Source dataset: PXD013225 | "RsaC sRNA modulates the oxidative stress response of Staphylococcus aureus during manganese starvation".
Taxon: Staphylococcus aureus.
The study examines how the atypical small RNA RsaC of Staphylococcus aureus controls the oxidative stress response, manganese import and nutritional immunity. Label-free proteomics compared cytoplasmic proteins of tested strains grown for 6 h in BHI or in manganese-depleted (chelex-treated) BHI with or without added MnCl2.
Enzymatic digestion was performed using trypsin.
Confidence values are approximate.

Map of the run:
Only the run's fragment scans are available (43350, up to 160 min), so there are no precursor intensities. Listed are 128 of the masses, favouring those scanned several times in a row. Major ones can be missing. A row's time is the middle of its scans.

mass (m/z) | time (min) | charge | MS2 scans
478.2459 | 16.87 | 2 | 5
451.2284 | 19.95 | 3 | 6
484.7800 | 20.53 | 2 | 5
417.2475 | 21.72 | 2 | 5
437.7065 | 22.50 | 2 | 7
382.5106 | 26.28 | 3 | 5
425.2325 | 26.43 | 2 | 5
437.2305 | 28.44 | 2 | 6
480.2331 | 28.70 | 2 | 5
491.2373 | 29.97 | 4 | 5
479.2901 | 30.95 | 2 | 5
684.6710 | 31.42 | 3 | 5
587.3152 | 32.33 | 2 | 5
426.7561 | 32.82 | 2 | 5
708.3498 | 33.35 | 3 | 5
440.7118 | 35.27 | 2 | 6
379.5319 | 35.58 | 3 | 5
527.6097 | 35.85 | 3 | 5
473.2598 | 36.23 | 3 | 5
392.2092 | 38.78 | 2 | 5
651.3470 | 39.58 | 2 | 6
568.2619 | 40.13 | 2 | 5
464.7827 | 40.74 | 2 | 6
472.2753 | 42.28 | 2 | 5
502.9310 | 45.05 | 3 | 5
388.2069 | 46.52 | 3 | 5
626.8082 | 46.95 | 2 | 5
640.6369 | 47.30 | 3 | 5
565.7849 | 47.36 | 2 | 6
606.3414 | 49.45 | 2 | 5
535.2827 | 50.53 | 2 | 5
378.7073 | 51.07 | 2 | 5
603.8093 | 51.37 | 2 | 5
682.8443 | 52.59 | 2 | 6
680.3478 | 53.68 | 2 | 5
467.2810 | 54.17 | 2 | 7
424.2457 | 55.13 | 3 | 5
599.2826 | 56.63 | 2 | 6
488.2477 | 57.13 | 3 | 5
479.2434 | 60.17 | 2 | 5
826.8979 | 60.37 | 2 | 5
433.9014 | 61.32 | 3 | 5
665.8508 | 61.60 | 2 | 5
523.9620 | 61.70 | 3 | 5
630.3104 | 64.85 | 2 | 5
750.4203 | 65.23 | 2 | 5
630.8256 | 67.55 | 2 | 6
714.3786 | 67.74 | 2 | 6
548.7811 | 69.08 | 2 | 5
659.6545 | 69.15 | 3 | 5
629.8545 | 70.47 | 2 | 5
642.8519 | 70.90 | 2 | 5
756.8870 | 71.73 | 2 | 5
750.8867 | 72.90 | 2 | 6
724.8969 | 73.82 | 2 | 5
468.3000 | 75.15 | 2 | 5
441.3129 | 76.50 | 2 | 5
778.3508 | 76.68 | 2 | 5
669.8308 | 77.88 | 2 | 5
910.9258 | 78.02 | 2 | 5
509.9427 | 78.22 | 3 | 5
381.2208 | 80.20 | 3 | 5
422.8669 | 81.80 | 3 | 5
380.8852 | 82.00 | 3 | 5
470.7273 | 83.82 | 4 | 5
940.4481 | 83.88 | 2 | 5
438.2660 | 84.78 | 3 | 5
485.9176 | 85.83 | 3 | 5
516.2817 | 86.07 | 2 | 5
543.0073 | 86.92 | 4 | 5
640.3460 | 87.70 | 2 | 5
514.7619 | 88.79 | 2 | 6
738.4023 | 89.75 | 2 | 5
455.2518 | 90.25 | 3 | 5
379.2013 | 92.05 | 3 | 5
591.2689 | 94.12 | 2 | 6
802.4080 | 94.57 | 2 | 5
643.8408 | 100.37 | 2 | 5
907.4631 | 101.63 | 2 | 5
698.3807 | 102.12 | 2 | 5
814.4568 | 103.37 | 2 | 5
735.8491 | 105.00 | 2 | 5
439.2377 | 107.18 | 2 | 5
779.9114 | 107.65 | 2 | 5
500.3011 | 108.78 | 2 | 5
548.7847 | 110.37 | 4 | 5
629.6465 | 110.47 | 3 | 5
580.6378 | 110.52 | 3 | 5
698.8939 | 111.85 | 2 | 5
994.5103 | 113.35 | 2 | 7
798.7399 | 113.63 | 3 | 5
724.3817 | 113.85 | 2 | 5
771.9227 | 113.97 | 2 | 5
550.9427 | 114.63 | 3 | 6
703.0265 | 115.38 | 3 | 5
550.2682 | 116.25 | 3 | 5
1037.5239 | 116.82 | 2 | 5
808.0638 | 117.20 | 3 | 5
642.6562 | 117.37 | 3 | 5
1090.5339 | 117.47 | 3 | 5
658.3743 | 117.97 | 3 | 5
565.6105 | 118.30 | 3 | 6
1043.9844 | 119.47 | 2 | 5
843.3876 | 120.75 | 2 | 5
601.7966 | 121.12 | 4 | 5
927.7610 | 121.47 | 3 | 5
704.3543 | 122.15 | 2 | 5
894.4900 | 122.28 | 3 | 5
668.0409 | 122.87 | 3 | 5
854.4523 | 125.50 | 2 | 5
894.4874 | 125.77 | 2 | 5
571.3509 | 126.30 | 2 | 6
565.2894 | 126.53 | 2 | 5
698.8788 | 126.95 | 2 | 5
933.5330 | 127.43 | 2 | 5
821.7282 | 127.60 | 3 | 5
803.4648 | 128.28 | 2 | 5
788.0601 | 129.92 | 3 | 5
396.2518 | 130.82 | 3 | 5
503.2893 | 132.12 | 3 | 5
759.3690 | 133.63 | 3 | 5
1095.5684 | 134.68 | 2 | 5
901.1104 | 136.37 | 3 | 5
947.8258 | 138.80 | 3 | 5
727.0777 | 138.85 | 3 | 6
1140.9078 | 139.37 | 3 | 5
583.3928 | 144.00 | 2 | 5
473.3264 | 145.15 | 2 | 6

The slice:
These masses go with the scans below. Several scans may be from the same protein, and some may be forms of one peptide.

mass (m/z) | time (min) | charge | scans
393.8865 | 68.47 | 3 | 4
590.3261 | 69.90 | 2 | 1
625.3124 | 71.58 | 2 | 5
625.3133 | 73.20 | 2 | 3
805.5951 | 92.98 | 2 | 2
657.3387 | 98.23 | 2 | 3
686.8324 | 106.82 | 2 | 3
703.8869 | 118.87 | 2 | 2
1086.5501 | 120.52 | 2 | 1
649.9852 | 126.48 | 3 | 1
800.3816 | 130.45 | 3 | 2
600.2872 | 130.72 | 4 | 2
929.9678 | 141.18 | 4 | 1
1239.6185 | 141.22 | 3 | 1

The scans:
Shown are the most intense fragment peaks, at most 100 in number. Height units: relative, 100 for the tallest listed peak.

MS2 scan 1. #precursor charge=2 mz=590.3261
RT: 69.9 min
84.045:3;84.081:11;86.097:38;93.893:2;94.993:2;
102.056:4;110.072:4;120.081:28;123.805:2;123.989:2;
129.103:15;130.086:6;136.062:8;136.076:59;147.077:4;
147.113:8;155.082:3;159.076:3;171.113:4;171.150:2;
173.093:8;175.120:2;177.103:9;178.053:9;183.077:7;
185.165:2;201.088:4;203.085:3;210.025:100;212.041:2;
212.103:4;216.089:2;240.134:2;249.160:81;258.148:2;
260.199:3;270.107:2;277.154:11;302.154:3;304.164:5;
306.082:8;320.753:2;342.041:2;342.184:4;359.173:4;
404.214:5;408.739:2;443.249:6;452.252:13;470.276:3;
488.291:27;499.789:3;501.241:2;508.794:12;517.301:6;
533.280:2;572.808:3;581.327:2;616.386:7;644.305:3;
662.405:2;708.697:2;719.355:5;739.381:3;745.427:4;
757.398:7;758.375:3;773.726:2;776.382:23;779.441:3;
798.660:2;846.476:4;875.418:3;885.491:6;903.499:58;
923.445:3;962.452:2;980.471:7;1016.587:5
Best candidate: YIGTEKPMLK
Conf.: almost certain
Protein: Ornithine carbamoyltransferase (argF, P0C6P3)
What each peak is: immonium E-H2O 84.045, immonium K-NH3 84.081, immonium L/I 86.097, immonium E 102.056, y1-H2O+ 129.103, y1-NH3+ 130.086, immonium Y 136.076, y1+ 147.113, int. GT 159.076, int. IG 171.113, int. EK-H2O 240.134, a2+ 249.160, int. EK 258.148, y2+ 260.199, b2+ 277.154, int. PML 342.184, y8-H2O++ 443.249, y8++ 452.252, y4+ 488.291, y9-H2O++ 499.789, y9++ 508.794, precursor-H2O++ 581.327, y5+ 616.386, y6+ 745.427, y7+ 846.476, y8-H2O+ 885.491, y8+ 903.499, y9+ 1016.587

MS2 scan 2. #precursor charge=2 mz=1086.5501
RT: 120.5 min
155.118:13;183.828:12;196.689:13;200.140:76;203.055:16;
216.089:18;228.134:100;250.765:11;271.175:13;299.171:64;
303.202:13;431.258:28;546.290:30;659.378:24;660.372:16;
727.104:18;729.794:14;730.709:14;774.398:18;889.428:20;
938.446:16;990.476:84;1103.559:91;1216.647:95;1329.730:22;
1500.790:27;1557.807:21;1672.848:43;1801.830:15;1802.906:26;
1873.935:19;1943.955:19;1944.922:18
Best candidate: NIAAEN[Deamidated]GGNILITDDIDQGVK selected as M+1
Conf.: highly likely
Protein: Ornithine carbamoyltransferase (argF, P0C6P3)
What each peak is: a2+ 200.140, b2+ 228.134, a3+ 271.175, b3+ 299.171, y3+ 303.202, y4+ 431.258, y5+ 546.290, y6+ 659.378, y7+ 774.398, y8+ 889.428, y9+ 990.476, y10+ 1103.559, y11+ 1216.647, y12+ 1329.730, y14+ 1500.790, y15+ 1557.807, y16+ 1672.848, y19+ 1943.955

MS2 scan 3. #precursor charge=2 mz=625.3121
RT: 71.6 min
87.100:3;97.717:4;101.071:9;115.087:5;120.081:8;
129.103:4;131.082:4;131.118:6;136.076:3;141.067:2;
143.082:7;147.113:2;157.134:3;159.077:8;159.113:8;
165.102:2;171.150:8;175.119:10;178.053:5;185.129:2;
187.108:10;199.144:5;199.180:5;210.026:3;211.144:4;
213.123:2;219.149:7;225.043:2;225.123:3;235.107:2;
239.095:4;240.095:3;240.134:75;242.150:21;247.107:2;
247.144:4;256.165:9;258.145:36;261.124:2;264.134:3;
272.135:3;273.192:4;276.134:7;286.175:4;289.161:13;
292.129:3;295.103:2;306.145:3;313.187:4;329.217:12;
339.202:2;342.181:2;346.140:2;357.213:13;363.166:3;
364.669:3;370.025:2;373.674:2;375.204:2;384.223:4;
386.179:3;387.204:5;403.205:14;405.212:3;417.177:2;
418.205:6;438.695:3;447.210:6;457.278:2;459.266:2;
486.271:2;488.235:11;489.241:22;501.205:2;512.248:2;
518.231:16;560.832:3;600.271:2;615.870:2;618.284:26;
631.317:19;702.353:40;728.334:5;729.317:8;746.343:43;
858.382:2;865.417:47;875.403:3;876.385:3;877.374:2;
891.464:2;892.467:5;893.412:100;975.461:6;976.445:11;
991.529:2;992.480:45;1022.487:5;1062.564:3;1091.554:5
Best candidate: ASVVFQEAENR
Conf.: almost certain
Protein: Ornithine carbamoyltransferase (argF, P0C6P3)
What each peak is: immonium Q 101.071, immonium F 120.081, a2+ 131.082, b2-H2O+ 141.067, b2+ 159.077, int. SV-CO 159.113, int. VV-CO 171.150, y1+ 175.119, int. SV 187.108, int. VV 199.144, int. VF-CO 219.149, b3-H2O+ 240.134, int. VF 247.144, b3+ 258.145, y2-NH3+ 272.135, int. FQ 276.134, int. SVV 286.175, y2+ 289.161, a4+ 329.217, b4-H2O+ 339.202, b4+ 357.213, y6-H2O++ 364.669, y6++ 373.674, int. VFQ 375.204, y3+ 418.205, y7-NH3++ 438.695, y7++ 447.210, b5-H2O+ 486.271, y8-NH3++ 488.235, y4+ 489.241, y5-H2O+ 600.271, y5+ 618.284, y6-H2O+ 728.334, y6-NH3+ 729.317, y6+ 746.343, y7-H2O+ 875.403, y7-NH3+ 876.385, y7+ 893.412, y8-NH3+ 975.461, y8+ 992.480, y9+ 1091.554

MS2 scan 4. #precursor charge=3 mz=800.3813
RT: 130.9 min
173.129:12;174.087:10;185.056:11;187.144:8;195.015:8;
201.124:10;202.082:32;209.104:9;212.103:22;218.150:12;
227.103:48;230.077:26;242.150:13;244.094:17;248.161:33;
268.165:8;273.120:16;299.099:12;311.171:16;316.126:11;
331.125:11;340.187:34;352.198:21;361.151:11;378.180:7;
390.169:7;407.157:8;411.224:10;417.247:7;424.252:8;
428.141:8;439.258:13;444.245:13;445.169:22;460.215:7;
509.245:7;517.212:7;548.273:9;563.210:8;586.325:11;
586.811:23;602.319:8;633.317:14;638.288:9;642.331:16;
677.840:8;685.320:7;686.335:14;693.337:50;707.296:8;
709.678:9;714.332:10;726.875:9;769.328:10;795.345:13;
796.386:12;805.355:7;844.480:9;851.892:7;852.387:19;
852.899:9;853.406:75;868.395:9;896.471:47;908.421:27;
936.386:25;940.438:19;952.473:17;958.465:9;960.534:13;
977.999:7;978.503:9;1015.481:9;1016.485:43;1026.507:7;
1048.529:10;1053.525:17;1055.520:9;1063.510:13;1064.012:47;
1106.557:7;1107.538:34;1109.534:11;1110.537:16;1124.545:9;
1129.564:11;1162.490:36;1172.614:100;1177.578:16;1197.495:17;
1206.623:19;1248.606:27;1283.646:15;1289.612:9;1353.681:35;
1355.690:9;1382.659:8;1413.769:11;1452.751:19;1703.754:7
Best candidate: TGNPNVIFEHC[Carbamidomethyl]LPSFHNADTK selected as M+1
Conf.: highly likely
Protein: Ornithine carbamoyltransferase (argF, P0C6P3)
What each peak is: y4-NH3++ 209.104, y2+ 248.161, b3+ 273.120, y8++ 460.215, y5+ 548.273, y6+ 685.320, y14++ 851.892, y14++ isotope 852.387, y15++ 908.421, y9+ 1016.485, y18++ 1063.510, y18++ isotope 1064.012, b10+ 1109.534, b10+ isotope 1110.537, y10+ 1129.564, y11+ 1289.612, b12+ 1382.659
Probable second peptide in the scan: NSNEYPEIVFVGNHLSSTYTK, charge 3, m/z 800.39; its peaks: b2+ 202.082, b3+ 316.126, y3+ 411.224, b4+ 445.169, y6+ 686.335, y10+ 1107.538, y12+ 1353.681, y13+ 1452.751

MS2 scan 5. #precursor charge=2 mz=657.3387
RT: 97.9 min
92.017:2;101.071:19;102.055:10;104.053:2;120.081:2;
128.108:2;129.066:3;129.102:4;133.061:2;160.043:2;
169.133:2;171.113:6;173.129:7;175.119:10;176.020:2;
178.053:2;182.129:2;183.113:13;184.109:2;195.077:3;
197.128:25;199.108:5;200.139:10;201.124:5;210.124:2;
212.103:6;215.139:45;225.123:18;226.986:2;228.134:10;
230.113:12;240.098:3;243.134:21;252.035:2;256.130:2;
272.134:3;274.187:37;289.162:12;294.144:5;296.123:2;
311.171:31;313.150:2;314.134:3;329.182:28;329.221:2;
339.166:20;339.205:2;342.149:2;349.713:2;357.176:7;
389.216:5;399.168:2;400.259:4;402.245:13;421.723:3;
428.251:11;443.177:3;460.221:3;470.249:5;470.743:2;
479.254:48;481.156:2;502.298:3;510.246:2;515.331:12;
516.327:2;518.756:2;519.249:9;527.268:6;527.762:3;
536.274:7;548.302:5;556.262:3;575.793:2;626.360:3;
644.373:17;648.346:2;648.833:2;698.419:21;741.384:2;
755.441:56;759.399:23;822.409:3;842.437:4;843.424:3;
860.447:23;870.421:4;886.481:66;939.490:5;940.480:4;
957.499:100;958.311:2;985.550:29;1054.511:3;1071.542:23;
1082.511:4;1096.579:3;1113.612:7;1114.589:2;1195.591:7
Best candidate: ELNPTDELLNR
Conf.: almost certain
Protein: Ornithine carbamoyltransferase (argF, P0C6P3)
What each peak is: a1+ 102.055, int. PT-CO 171.113, y1+ 175.119, int. NP-CO 184.109, int. PT 199.108, int. LN-CO 200.139, int. NP 212.103, a2+ 215.139, b2-H2O+ 225.123, int. LN 228.134, b2+ 243.134, y2-NH3+ 272.134, y2+ 289.162, int. PTD-H2O 296.123, int. NPT 313.150, int. PTD 314.134, a3+ 329.182, b3-H2O+ 339.166, b3+ 357.176, y3+ 402.245, y7-H2O++ 421.723, int. PTDE 443.177, y8-H2O++ 470.249, y8-NH3++ 470.743, y8++ 479.254, y4+ 515.331, y9-H2O++ 527.268, y9-NH3++ 527.762, y9++ 536.274, int. PTDEL 556.262, y5-H2O+ 626.360, y5+ 644.373, y6-H2O+ 741.384, y6+ 759.399, y7-H2O+ 842.437, y7-NH3+ 843.424, y7+ 860.447, y8-H2O+ 939.490, y8-NH3+ 940.480, y8+ 957.499, y9-NH3+ 1054.511, y9+ 1071.542
Probable second peptide in the scan: VTQVMGPVIDVR, charge 2, m/z 657.37; its peaks: b2+ 201.124, y2+ 274.187, y3+ 389.216, b4+ 428.251, y4+ 502.298, y6+ 698.419, y7+ 755.441, y8+ 886.481, y9+ 985.550, y10+ 1113.612

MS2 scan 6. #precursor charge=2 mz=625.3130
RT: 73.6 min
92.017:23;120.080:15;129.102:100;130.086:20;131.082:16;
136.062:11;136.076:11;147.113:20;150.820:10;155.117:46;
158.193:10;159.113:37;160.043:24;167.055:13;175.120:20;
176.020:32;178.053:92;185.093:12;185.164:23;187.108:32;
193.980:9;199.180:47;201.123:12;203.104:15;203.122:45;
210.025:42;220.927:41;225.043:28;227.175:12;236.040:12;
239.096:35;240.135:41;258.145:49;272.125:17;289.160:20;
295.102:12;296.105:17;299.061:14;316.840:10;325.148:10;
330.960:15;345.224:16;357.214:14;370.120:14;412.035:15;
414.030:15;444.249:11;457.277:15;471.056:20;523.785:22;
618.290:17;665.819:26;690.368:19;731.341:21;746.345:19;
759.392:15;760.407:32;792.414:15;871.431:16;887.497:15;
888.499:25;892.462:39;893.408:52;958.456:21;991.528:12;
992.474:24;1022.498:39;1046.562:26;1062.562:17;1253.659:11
Same precursor as scan 3, but 2 min later. Recurring here: that scan's b3+, b4+, y1+, y2+, y5+, y6+, y7+ and y8+.
Best candidate: ASVVFQEAENR
Conf.: almost certain
Protein: Ornithine carbamoyltransferase (argF, P0C6P3)
What each peak is: immonium F 120.080, a2+ 131.082, y1+ 175.120, b3-H2O+ 240.135, b3+ 258.145, y2+ 289.160, b4+ 357.214, y5+ 618.290, y6+ 746.345, y7+ 893.408, y8+ 992.474

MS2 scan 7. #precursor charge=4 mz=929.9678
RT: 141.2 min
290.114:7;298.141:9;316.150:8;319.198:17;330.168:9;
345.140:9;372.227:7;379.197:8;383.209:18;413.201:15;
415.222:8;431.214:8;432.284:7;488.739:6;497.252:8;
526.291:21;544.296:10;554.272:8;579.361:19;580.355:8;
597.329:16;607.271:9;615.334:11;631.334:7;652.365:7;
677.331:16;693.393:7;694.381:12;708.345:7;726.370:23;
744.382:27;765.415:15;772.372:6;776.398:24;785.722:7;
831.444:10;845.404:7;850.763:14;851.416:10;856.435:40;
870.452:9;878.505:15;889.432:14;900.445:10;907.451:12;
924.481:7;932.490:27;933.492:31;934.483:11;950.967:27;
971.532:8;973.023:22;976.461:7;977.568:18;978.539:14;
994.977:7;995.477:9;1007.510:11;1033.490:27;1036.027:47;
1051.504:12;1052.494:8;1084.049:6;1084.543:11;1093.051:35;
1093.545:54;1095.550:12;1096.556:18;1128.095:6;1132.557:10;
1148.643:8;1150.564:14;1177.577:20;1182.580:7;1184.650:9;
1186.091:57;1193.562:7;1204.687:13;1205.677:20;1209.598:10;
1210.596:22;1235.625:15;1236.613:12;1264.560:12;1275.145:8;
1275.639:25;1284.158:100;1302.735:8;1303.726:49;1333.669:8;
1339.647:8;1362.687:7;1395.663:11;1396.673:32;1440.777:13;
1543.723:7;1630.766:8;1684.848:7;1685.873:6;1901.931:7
Best candidate: TVETLAEYSGVPVWNGLTDEDHPTQVLADFLTAK
Conf.: almost certain
Protein: Ornithine carbamoyltransferase (argF, P0C6P3)
What each peak is: y3+ 319.198, b3+ 330.168, y7++ 383.209, b4-H2O+ 413.201, int. ETLA 415.222, b4+ 431.214, y4+ 432.284, int. PVWN 497.252, b5-H2O+ 526.291, b5+ 544.296, int. PVWNG 554.272, y5+ 579.361, b6-H2O+ 597.329, b6+ 615.334, y12++ 652.365, y6+ 694.381, b7-H2O+ 726.370, b7+ 744.382, y7+ 765.415, y23+++ 856.435, y8+ 878.505, b8-H2O+ 889.432, y16++ 900.445, b8+ 907.451, y17++ 950.967, b9-H2O+ 976.461, y9+ 977.568, y18++ 1007.510, b10-H2O+ 1033.490, y19++ 1036.027, b10+ 1051.504, y20-H2O++ 1084.049, y20-NH3++ 1084.543, y20++ 1093.051, y20++ isotope 1093.545, b11-H2O+ 1132.557, b11+ 1150.564, y21-NH3++ 1177.577, y21++ 1186.091, y22++ 1235.625, y23-H2O++ 1275.145, y23-NH3++ 1275.639, y23++ 1284.158, y12+ 1303.726, y24++ 1333.669, y26-H2O++ 1396.673, y13+ 1440.777, y15+ 1684.848

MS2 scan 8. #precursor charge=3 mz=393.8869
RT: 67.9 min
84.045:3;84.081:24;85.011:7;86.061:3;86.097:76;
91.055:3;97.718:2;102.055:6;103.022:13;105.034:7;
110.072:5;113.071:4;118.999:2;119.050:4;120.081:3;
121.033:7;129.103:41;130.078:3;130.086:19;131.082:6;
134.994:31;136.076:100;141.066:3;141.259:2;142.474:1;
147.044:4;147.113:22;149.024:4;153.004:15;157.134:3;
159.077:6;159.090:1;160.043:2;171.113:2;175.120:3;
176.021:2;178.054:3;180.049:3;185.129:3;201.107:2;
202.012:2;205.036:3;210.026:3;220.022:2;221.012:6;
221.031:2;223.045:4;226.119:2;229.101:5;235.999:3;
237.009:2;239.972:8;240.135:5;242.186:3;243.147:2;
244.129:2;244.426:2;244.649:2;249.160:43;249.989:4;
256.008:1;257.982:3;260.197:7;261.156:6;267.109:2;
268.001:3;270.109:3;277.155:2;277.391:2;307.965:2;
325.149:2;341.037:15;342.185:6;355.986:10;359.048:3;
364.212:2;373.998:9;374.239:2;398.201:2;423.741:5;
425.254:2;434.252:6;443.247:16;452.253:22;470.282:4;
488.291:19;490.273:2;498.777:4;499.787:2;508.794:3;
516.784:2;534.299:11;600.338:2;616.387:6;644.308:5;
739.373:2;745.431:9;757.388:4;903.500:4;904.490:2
The same neutral mass as scan 1, at another charge, but 2 min earlier. Recurring here: that scan's y1+, y2+, y4+, y5+, y6+, y8+, y8++ and y9++.
Best candidate: YIGTEKPMLK
Conf.: almost certain
Protein: Ornithine carbamoyltransferase (argF, P0C6P3)
What each peak is: immonium E-H2O 84.045, immonium K-NH3 84.081, immonium L/I 86.097, immonium E 102.055, y1-H2O+ 129.103, y1-NH3+ 130.086, int. GT-CO 131.082, immonium Y 136.076, int. GT-H2O 141.066, y1+ 147.113, int. GT 159.077, int. IG 171.113, int. PM-CO 201.107, int. PM 229.101, y2-H2O+ 242.186, y4++ 244.649, a2+ 249.160, y2+ 260.197, b2+ 277.155, int. PML 342.185, y6-H2O++ 364.212, y7++ 423.741, y8-H2O++ 443.247, y8++ 452.253, y4-H2O+ 470.282, y4+ 488.291, y9-H2O++ 499.787, y9++ 508.794, y5+ 616.387, y6+ 745.431, y8+ 903.500

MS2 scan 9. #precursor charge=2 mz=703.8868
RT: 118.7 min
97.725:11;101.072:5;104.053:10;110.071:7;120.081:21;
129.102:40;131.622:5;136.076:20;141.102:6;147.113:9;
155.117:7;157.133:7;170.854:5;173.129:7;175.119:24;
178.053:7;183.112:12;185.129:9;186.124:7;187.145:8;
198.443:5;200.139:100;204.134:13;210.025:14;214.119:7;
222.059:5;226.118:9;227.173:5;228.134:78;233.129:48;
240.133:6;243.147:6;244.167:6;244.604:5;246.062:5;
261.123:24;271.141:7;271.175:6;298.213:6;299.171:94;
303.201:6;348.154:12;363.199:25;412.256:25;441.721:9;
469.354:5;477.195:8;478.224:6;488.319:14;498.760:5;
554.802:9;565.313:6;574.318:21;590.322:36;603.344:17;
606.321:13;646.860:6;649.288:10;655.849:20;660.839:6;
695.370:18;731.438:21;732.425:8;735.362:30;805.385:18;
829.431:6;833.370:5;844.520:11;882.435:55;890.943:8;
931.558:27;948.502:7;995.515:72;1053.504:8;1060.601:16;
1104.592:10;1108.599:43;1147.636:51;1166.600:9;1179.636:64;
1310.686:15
Best candidate: NIALLFEKDSTR
Conf.: almost certain
Protein: Ornithine carbamoyltransferase (argF, P0C6P3)
What each peak is: immonium F 120.081, int. IA-CO 157.133, y1+ 175.119, int. IA 185.129, a2+ 200.139, b2+ 228.134, a3+ 271.175, int. IAL 298.213, b3+ 299.171, y3+ 363.199, b4+ 412.256, y7++ 441.721, y4+ 478.224, y9++ 554.802, y10++ 590.322, y5+ 606.321, y11++ 646.860, precursor-NH3++ 695.370, y6+ 735.362, y7+ 882.435, y8+ 995.515, y9+ 1108.599, y10+ 1179.636

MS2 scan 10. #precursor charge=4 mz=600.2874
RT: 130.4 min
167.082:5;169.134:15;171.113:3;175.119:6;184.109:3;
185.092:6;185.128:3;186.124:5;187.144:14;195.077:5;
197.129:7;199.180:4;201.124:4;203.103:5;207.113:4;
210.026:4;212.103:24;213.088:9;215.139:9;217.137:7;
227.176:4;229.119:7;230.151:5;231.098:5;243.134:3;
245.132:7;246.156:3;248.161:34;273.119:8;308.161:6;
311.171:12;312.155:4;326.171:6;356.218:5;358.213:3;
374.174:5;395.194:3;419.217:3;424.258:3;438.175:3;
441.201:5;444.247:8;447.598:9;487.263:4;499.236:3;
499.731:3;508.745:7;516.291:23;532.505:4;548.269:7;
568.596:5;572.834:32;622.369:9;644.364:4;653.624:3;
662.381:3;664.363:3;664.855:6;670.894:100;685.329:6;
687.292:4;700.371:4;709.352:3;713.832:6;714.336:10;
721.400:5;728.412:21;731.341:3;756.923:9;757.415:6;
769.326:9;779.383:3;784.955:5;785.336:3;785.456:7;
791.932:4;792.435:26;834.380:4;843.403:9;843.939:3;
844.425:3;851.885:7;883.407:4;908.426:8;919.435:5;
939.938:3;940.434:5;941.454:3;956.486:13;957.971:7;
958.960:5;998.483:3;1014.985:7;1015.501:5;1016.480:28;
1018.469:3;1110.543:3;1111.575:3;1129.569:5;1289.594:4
Best candidate: TGNPNVIFEHC[Carbamidomethyl]LPSFHNADTK
Conf.: almost certain
Protein: Ornithine carbamoyltransferase (argF, P0C6P3)
What each peak is: y2-H2O+ 230.151, y2+ 248.161, b3+ 273.119, int. PNV 311.171, int. PNVI 424.258, int. HNAD 438.175, y9++ 508.745, y5+ 548.269, y6+ 685.329, int. PNVIFE 700.371, y18+++ 709.352, y12++ 713.832, y14++ 851.885, y15++ 908.426, y8+ 919.435, y16++ 957.971, y9-H2O+ 998.483, y17++ 1014.985, y9+ 1016.480, b18++ 1018.469, y10+ 1129.569, y11+ 1289.594

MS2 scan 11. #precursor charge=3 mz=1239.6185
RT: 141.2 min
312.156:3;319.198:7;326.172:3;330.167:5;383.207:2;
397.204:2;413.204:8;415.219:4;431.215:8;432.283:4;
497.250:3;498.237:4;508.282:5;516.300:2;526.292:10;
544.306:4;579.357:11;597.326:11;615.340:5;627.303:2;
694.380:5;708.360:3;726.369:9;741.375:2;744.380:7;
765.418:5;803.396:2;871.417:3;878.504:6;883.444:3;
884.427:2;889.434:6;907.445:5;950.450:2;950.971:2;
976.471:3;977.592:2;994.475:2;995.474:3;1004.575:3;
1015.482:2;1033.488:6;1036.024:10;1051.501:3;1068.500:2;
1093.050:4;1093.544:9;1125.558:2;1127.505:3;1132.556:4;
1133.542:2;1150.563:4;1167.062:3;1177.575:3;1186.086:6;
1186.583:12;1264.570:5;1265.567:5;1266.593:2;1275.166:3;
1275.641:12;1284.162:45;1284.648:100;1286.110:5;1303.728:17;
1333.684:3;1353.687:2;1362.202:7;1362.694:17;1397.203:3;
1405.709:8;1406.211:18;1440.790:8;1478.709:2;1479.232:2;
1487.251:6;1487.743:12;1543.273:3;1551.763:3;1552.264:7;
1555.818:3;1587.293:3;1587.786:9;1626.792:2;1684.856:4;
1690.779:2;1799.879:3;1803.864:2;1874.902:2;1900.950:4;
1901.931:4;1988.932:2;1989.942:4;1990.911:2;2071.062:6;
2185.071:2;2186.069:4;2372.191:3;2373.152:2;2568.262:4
The same neutral mass as scan 7, in a different charge state and at about the same time. Recurring here: scan 7's y13+, y15+, y17++, y19++, y20++, y21++, y23++ and y24++.
Best candidate: TVETLAEYSGVPVWNGLTDEDHPTQVLADFLTAK
Conf.: almost certain
Protein: Ornithine carbamoyltransferase (argF, P0C6P3)
What each peak is: b3-H2O+ 312.156, y3+ 319.198, b3+ 330.167, y7++ 383.207, b4-H2O+ 413.204, int. ETLA 415.219, b4+ 431.215, y4+ 432.283, int. PVWN 497.250, b5-H2O+ 526.292, b5+ 544.306, y5+ 579.357, b6-H2O+ 597.326, b6+ 615.340, y6+ 694.380, b7-H2O+ 726.369, b7+ 744.380, y7+ 765.418, y8+ 878.504, b8-H2O+ 889.434, b8+ 907.445, y17++ 950.971, b9-H2O+ 976.471, b9+ 994.475, b10-H2O+ 1033.488, y19++ 1036.024, b10+ 1051.501, y20++ 1093.050, y20++ isotope 1093.544, b11-H2O+ 1132.556, b11+ 1150.563, y21-NH3++ 1177.575, y21++ 1186.086, y21++ isotope 1186.583, y23-NH3++ 1275.641, y23++ 1284.162, y12+ 1303.728, y24++ 1333.684, y25-NH3++ 1353.687, y25++ 1362.202, y25++ isotope 1362.694, y26-NH3++ 1397.203, y26++ 1405.709, y26++ isotope 1406.211, y13+ 1440.790, y27-NH3++ 1478.709, y27++ 1487.251, y27++ isotope 1487.743, y28++ 1551.763, y28++ isotope 1552.264, y14+ 1555.818, y29++ 1587.293, y29++ isotope 1587.786, y15+ 1684.856, y16+ 1799.879, y17+ 1900.950, y19+ 2071.062, y20+ 2185.071, y20+ isotope 2186.069

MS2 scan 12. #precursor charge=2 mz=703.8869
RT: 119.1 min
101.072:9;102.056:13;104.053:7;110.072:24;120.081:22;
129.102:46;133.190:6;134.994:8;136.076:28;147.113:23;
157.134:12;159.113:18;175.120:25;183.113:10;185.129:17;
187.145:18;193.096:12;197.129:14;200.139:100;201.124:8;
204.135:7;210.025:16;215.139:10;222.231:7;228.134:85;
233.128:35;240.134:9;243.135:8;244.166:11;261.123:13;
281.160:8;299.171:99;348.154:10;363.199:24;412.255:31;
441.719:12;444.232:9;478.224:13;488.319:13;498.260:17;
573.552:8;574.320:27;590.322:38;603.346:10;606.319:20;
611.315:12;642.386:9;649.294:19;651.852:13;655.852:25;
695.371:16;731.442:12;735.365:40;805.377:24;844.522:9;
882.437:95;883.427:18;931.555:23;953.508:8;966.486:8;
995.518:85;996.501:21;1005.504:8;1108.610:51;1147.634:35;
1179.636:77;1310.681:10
Same precursor as scan 9 and at about the same time. Recurring here: that scan's y5+, y6+, y7+, y7++, y8+, y9+, y10+ and y10++.
Best candidate: NIALLFEKDSTR
Conf.: almost certain
Protein: Ornithine carbamoyltransferase (argF, P0C6P3)
What each peak is: immonium E 102.056, immonium F 120.081, int. IA-CO 157.134, y1+ 175.120, int. IA 185.129, a2+ 200.139, b2+ 228.134, b3-H2O+ 281.160, b3+ 299.171, y3+ 363.199, b4+ 412.255, y7++ 441.719, y4+ 478.224, y8++ 498.260, y10++ 590.322, y5+ 606.319, precursor-NH3++ 695.371, y6+ 735.365, y7+ 882.437, y8+ 995.518, y9+ 1108.610, y10+ 1179.636

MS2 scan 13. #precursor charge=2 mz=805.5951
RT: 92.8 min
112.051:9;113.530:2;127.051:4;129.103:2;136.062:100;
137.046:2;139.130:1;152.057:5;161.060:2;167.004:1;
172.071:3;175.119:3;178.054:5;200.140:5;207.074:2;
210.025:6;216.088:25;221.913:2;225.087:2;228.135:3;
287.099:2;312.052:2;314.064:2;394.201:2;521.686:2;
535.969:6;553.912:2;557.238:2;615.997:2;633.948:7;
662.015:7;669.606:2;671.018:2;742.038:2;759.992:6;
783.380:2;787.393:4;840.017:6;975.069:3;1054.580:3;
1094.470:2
Best candidate: no peptide assigned

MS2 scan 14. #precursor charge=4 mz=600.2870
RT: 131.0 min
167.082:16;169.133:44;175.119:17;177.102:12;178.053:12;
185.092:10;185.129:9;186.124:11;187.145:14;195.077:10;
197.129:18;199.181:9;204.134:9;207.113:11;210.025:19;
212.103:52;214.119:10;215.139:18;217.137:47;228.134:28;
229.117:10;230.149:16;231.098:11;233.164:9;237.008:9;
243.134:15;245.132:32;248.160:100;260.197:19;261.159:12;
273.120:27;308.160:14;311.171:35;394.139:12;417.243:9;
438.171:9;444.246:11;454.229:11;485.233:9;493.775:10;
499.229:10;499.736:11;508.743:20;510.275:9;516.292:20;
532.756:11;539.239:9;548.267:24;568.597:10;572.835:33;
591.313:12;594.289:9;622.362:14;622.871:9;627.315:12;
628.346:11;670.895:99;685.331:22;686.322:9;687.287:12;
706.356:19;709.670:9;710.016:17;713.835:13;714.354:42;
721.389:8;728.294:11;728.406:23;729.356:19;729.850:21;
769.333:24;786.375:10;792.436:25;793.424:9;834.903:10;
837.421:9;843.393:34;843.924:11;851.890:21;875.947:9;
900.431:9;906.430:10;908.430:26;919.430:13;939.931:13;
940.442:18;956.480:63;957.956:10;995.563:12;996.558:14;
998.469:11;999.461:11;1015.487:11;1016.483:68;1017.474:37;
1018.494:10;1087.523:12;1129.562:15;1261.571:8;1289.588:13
Same precursor as scan 10. The peaks in common include that scan's y9+, y9++, y10+, y11+, y12++, y14++, y15++ and y16++.
Best candidate: TGNPNVIFEHC[Carbamidomethyl]LPSFHNADTK
Conf.: almost certain
Protein: Ornithine carbamoyltransferase (argF, P0C6P3)
What each peak is: y6+++ 229.117, y2-H2O+ 230.149, y2+ 248.160, b3+ 273.120, int. PNV 311.171, int. HNAD 438.171, y9-H2O++ 499.736, y9++ 508.743, y5+ 548.267, y6+ 685.331, y12++ 713.835, y13-H2O++ 769.333, y14++ 851.890, y15++ 908.430, y8+ 919.430, y16++ 957.956, y9-H2O+ 998.469, y9-NH3+ 999.461, y9+ 1016.483, b18++ 1018.494, y10+ 1129.562, y11+ 1289.588

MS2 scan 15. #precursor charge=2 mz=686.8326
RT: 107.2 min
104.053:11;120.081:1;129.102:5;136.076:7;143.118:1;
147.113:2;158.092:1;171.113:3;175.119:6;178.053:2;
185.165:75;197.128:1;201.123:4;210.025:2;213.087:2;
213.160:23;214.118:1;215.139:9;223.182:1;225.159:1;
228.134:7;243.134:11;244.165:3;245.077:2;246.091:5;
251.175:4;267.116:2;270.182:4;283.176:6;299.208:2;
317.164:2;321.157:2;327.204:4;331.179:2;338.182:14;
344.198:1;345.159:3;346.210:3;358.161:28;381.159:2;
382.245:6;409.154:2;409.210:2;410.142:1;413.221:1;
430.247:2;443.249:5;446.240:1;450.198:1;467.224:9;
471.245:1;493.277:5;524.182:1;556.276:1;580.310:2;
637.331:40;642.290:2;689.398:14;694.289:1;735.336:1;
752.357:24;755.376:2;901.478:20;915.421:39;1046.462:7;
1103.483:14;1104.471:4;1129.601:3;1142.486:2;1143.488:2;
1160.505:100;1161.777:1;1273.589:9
Best candidate: VLGGMYDGIEYR
Conf.: almost certain
Protein: Ornithine carbamoyltransferase (argF, P0C6P3)
What each peak is: immonium M 104.053, immonium Y 136.076, int. LG-CO 143.118, y1-NH3+ 158.092, int. LG 171.113, y1+ 175.119, a2+ 185.165, b2+ 213.160, int. LGG 228.134, int. GGM 246.091, b3+ 270.182, a4+ 299.208, y2-NH3+ 321.157, b4+ 327.204, y2+ 338.182, int. GGMY 409.154, y3-NH3+ 450.198, y3+ 467.224, y4+ 580.310, y5+ 637.331, y6-NH3+ 735.336, y6+ 752.357, y7+ 915.421, y8+ 1046.462, y9+ 1103.483, y10-H2O+ 1142.486, y10-NH3+ 1143.488, y10+ 1160.505, y11+ 1273.589
Probable second peptide in the scan: IEDIPDPVFAQK, charge 2, m/z 686.36; its peaks: y1+ 147.113, b2+ 243.134, y3+ 346.210, b3+ 358.161, b4+ 471.245, y4+ 493.277, y6+ 689.398, y8+ 901.478

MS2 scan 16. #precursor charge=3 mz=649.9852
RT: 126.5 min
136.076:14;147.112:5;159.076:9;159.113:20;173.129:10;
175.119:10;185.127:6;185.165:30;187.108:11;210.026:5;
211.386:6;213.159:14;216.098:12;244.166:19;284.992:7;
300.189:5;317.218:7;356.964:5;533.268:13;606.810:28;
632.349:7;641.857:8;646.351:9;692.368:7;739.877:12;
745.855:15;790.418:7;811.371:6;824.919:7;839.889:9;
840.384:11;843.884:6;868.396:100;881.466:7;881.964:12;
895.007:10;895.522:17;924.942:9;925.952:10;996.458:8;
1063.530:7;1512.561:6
Best candidate: VLGGMYDGIEYRGFSQR
Conf.: highly likely
Protein: Ornithine carbamoyltransferase (argF, P0C6P3)
What each peak is: immonium Y 136.076, y1+ 175.119, a2+ 185.165, b2+ 213.159, int. SQ 216.098, y10++ 606.810, y12++ 745.855, y13++ 811.371, y14++ 839.889, y14++ isotope 840.384, y15++ 868.396, y16++ 924.942

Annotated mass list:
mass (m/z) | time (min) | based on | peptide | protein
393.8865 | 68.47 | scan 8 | YIGTEKPMLK | argF
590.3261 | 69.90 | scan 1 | YIGTEKPMLK | argF
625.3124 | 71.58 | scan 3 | ASVVFQEAENR | argF
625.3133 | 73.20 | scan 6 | ASVVFQEAENR | argF
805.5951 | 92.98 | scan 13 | unknown | -
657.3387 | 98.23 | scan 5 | ELNPTDELLNR | argF
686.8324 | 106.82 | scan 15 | VLGGMYDGIEYR | argF
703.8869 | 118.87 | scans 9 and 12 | NIALLFEKDSTR | argF
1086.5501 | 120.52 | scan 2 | NIAAEN[Deamidated]GGNILITDDIDQGVK selected as M+1 | argF
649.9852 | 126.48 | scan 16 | VLGGMYDGIEYRGFSQR | argF
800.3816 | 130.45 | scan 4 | TGNPNVIFEHC[Carbamidomethyl]LPSFHNADTK selected as M+1 | argF
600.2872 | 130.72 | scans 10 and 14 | TGNPNVIFEHC[Carbamidomethyl]LPSFHNADTK | argF
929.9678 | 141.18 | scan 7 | TVETLAEYSGVPVWNGLTDEDHPTQVLADFLTAK | argF
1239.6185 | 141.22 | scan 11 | TVETLAEYSGVPVWNGLTDEDHPTQVLADFLTAK | argF

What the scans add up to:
- Scans 1, 2, 3, 4, 5, 6, 7, 8, 9, 10, 11, 12, 14, 15 and 16: 9 peptides of Ornithine carbamoyltransferase (argF, P0C6P3). These scans cover residues 35-44, 47-58, 96-146, 190-200, 203-223, 263-283 and 308-318 of its 333 residues.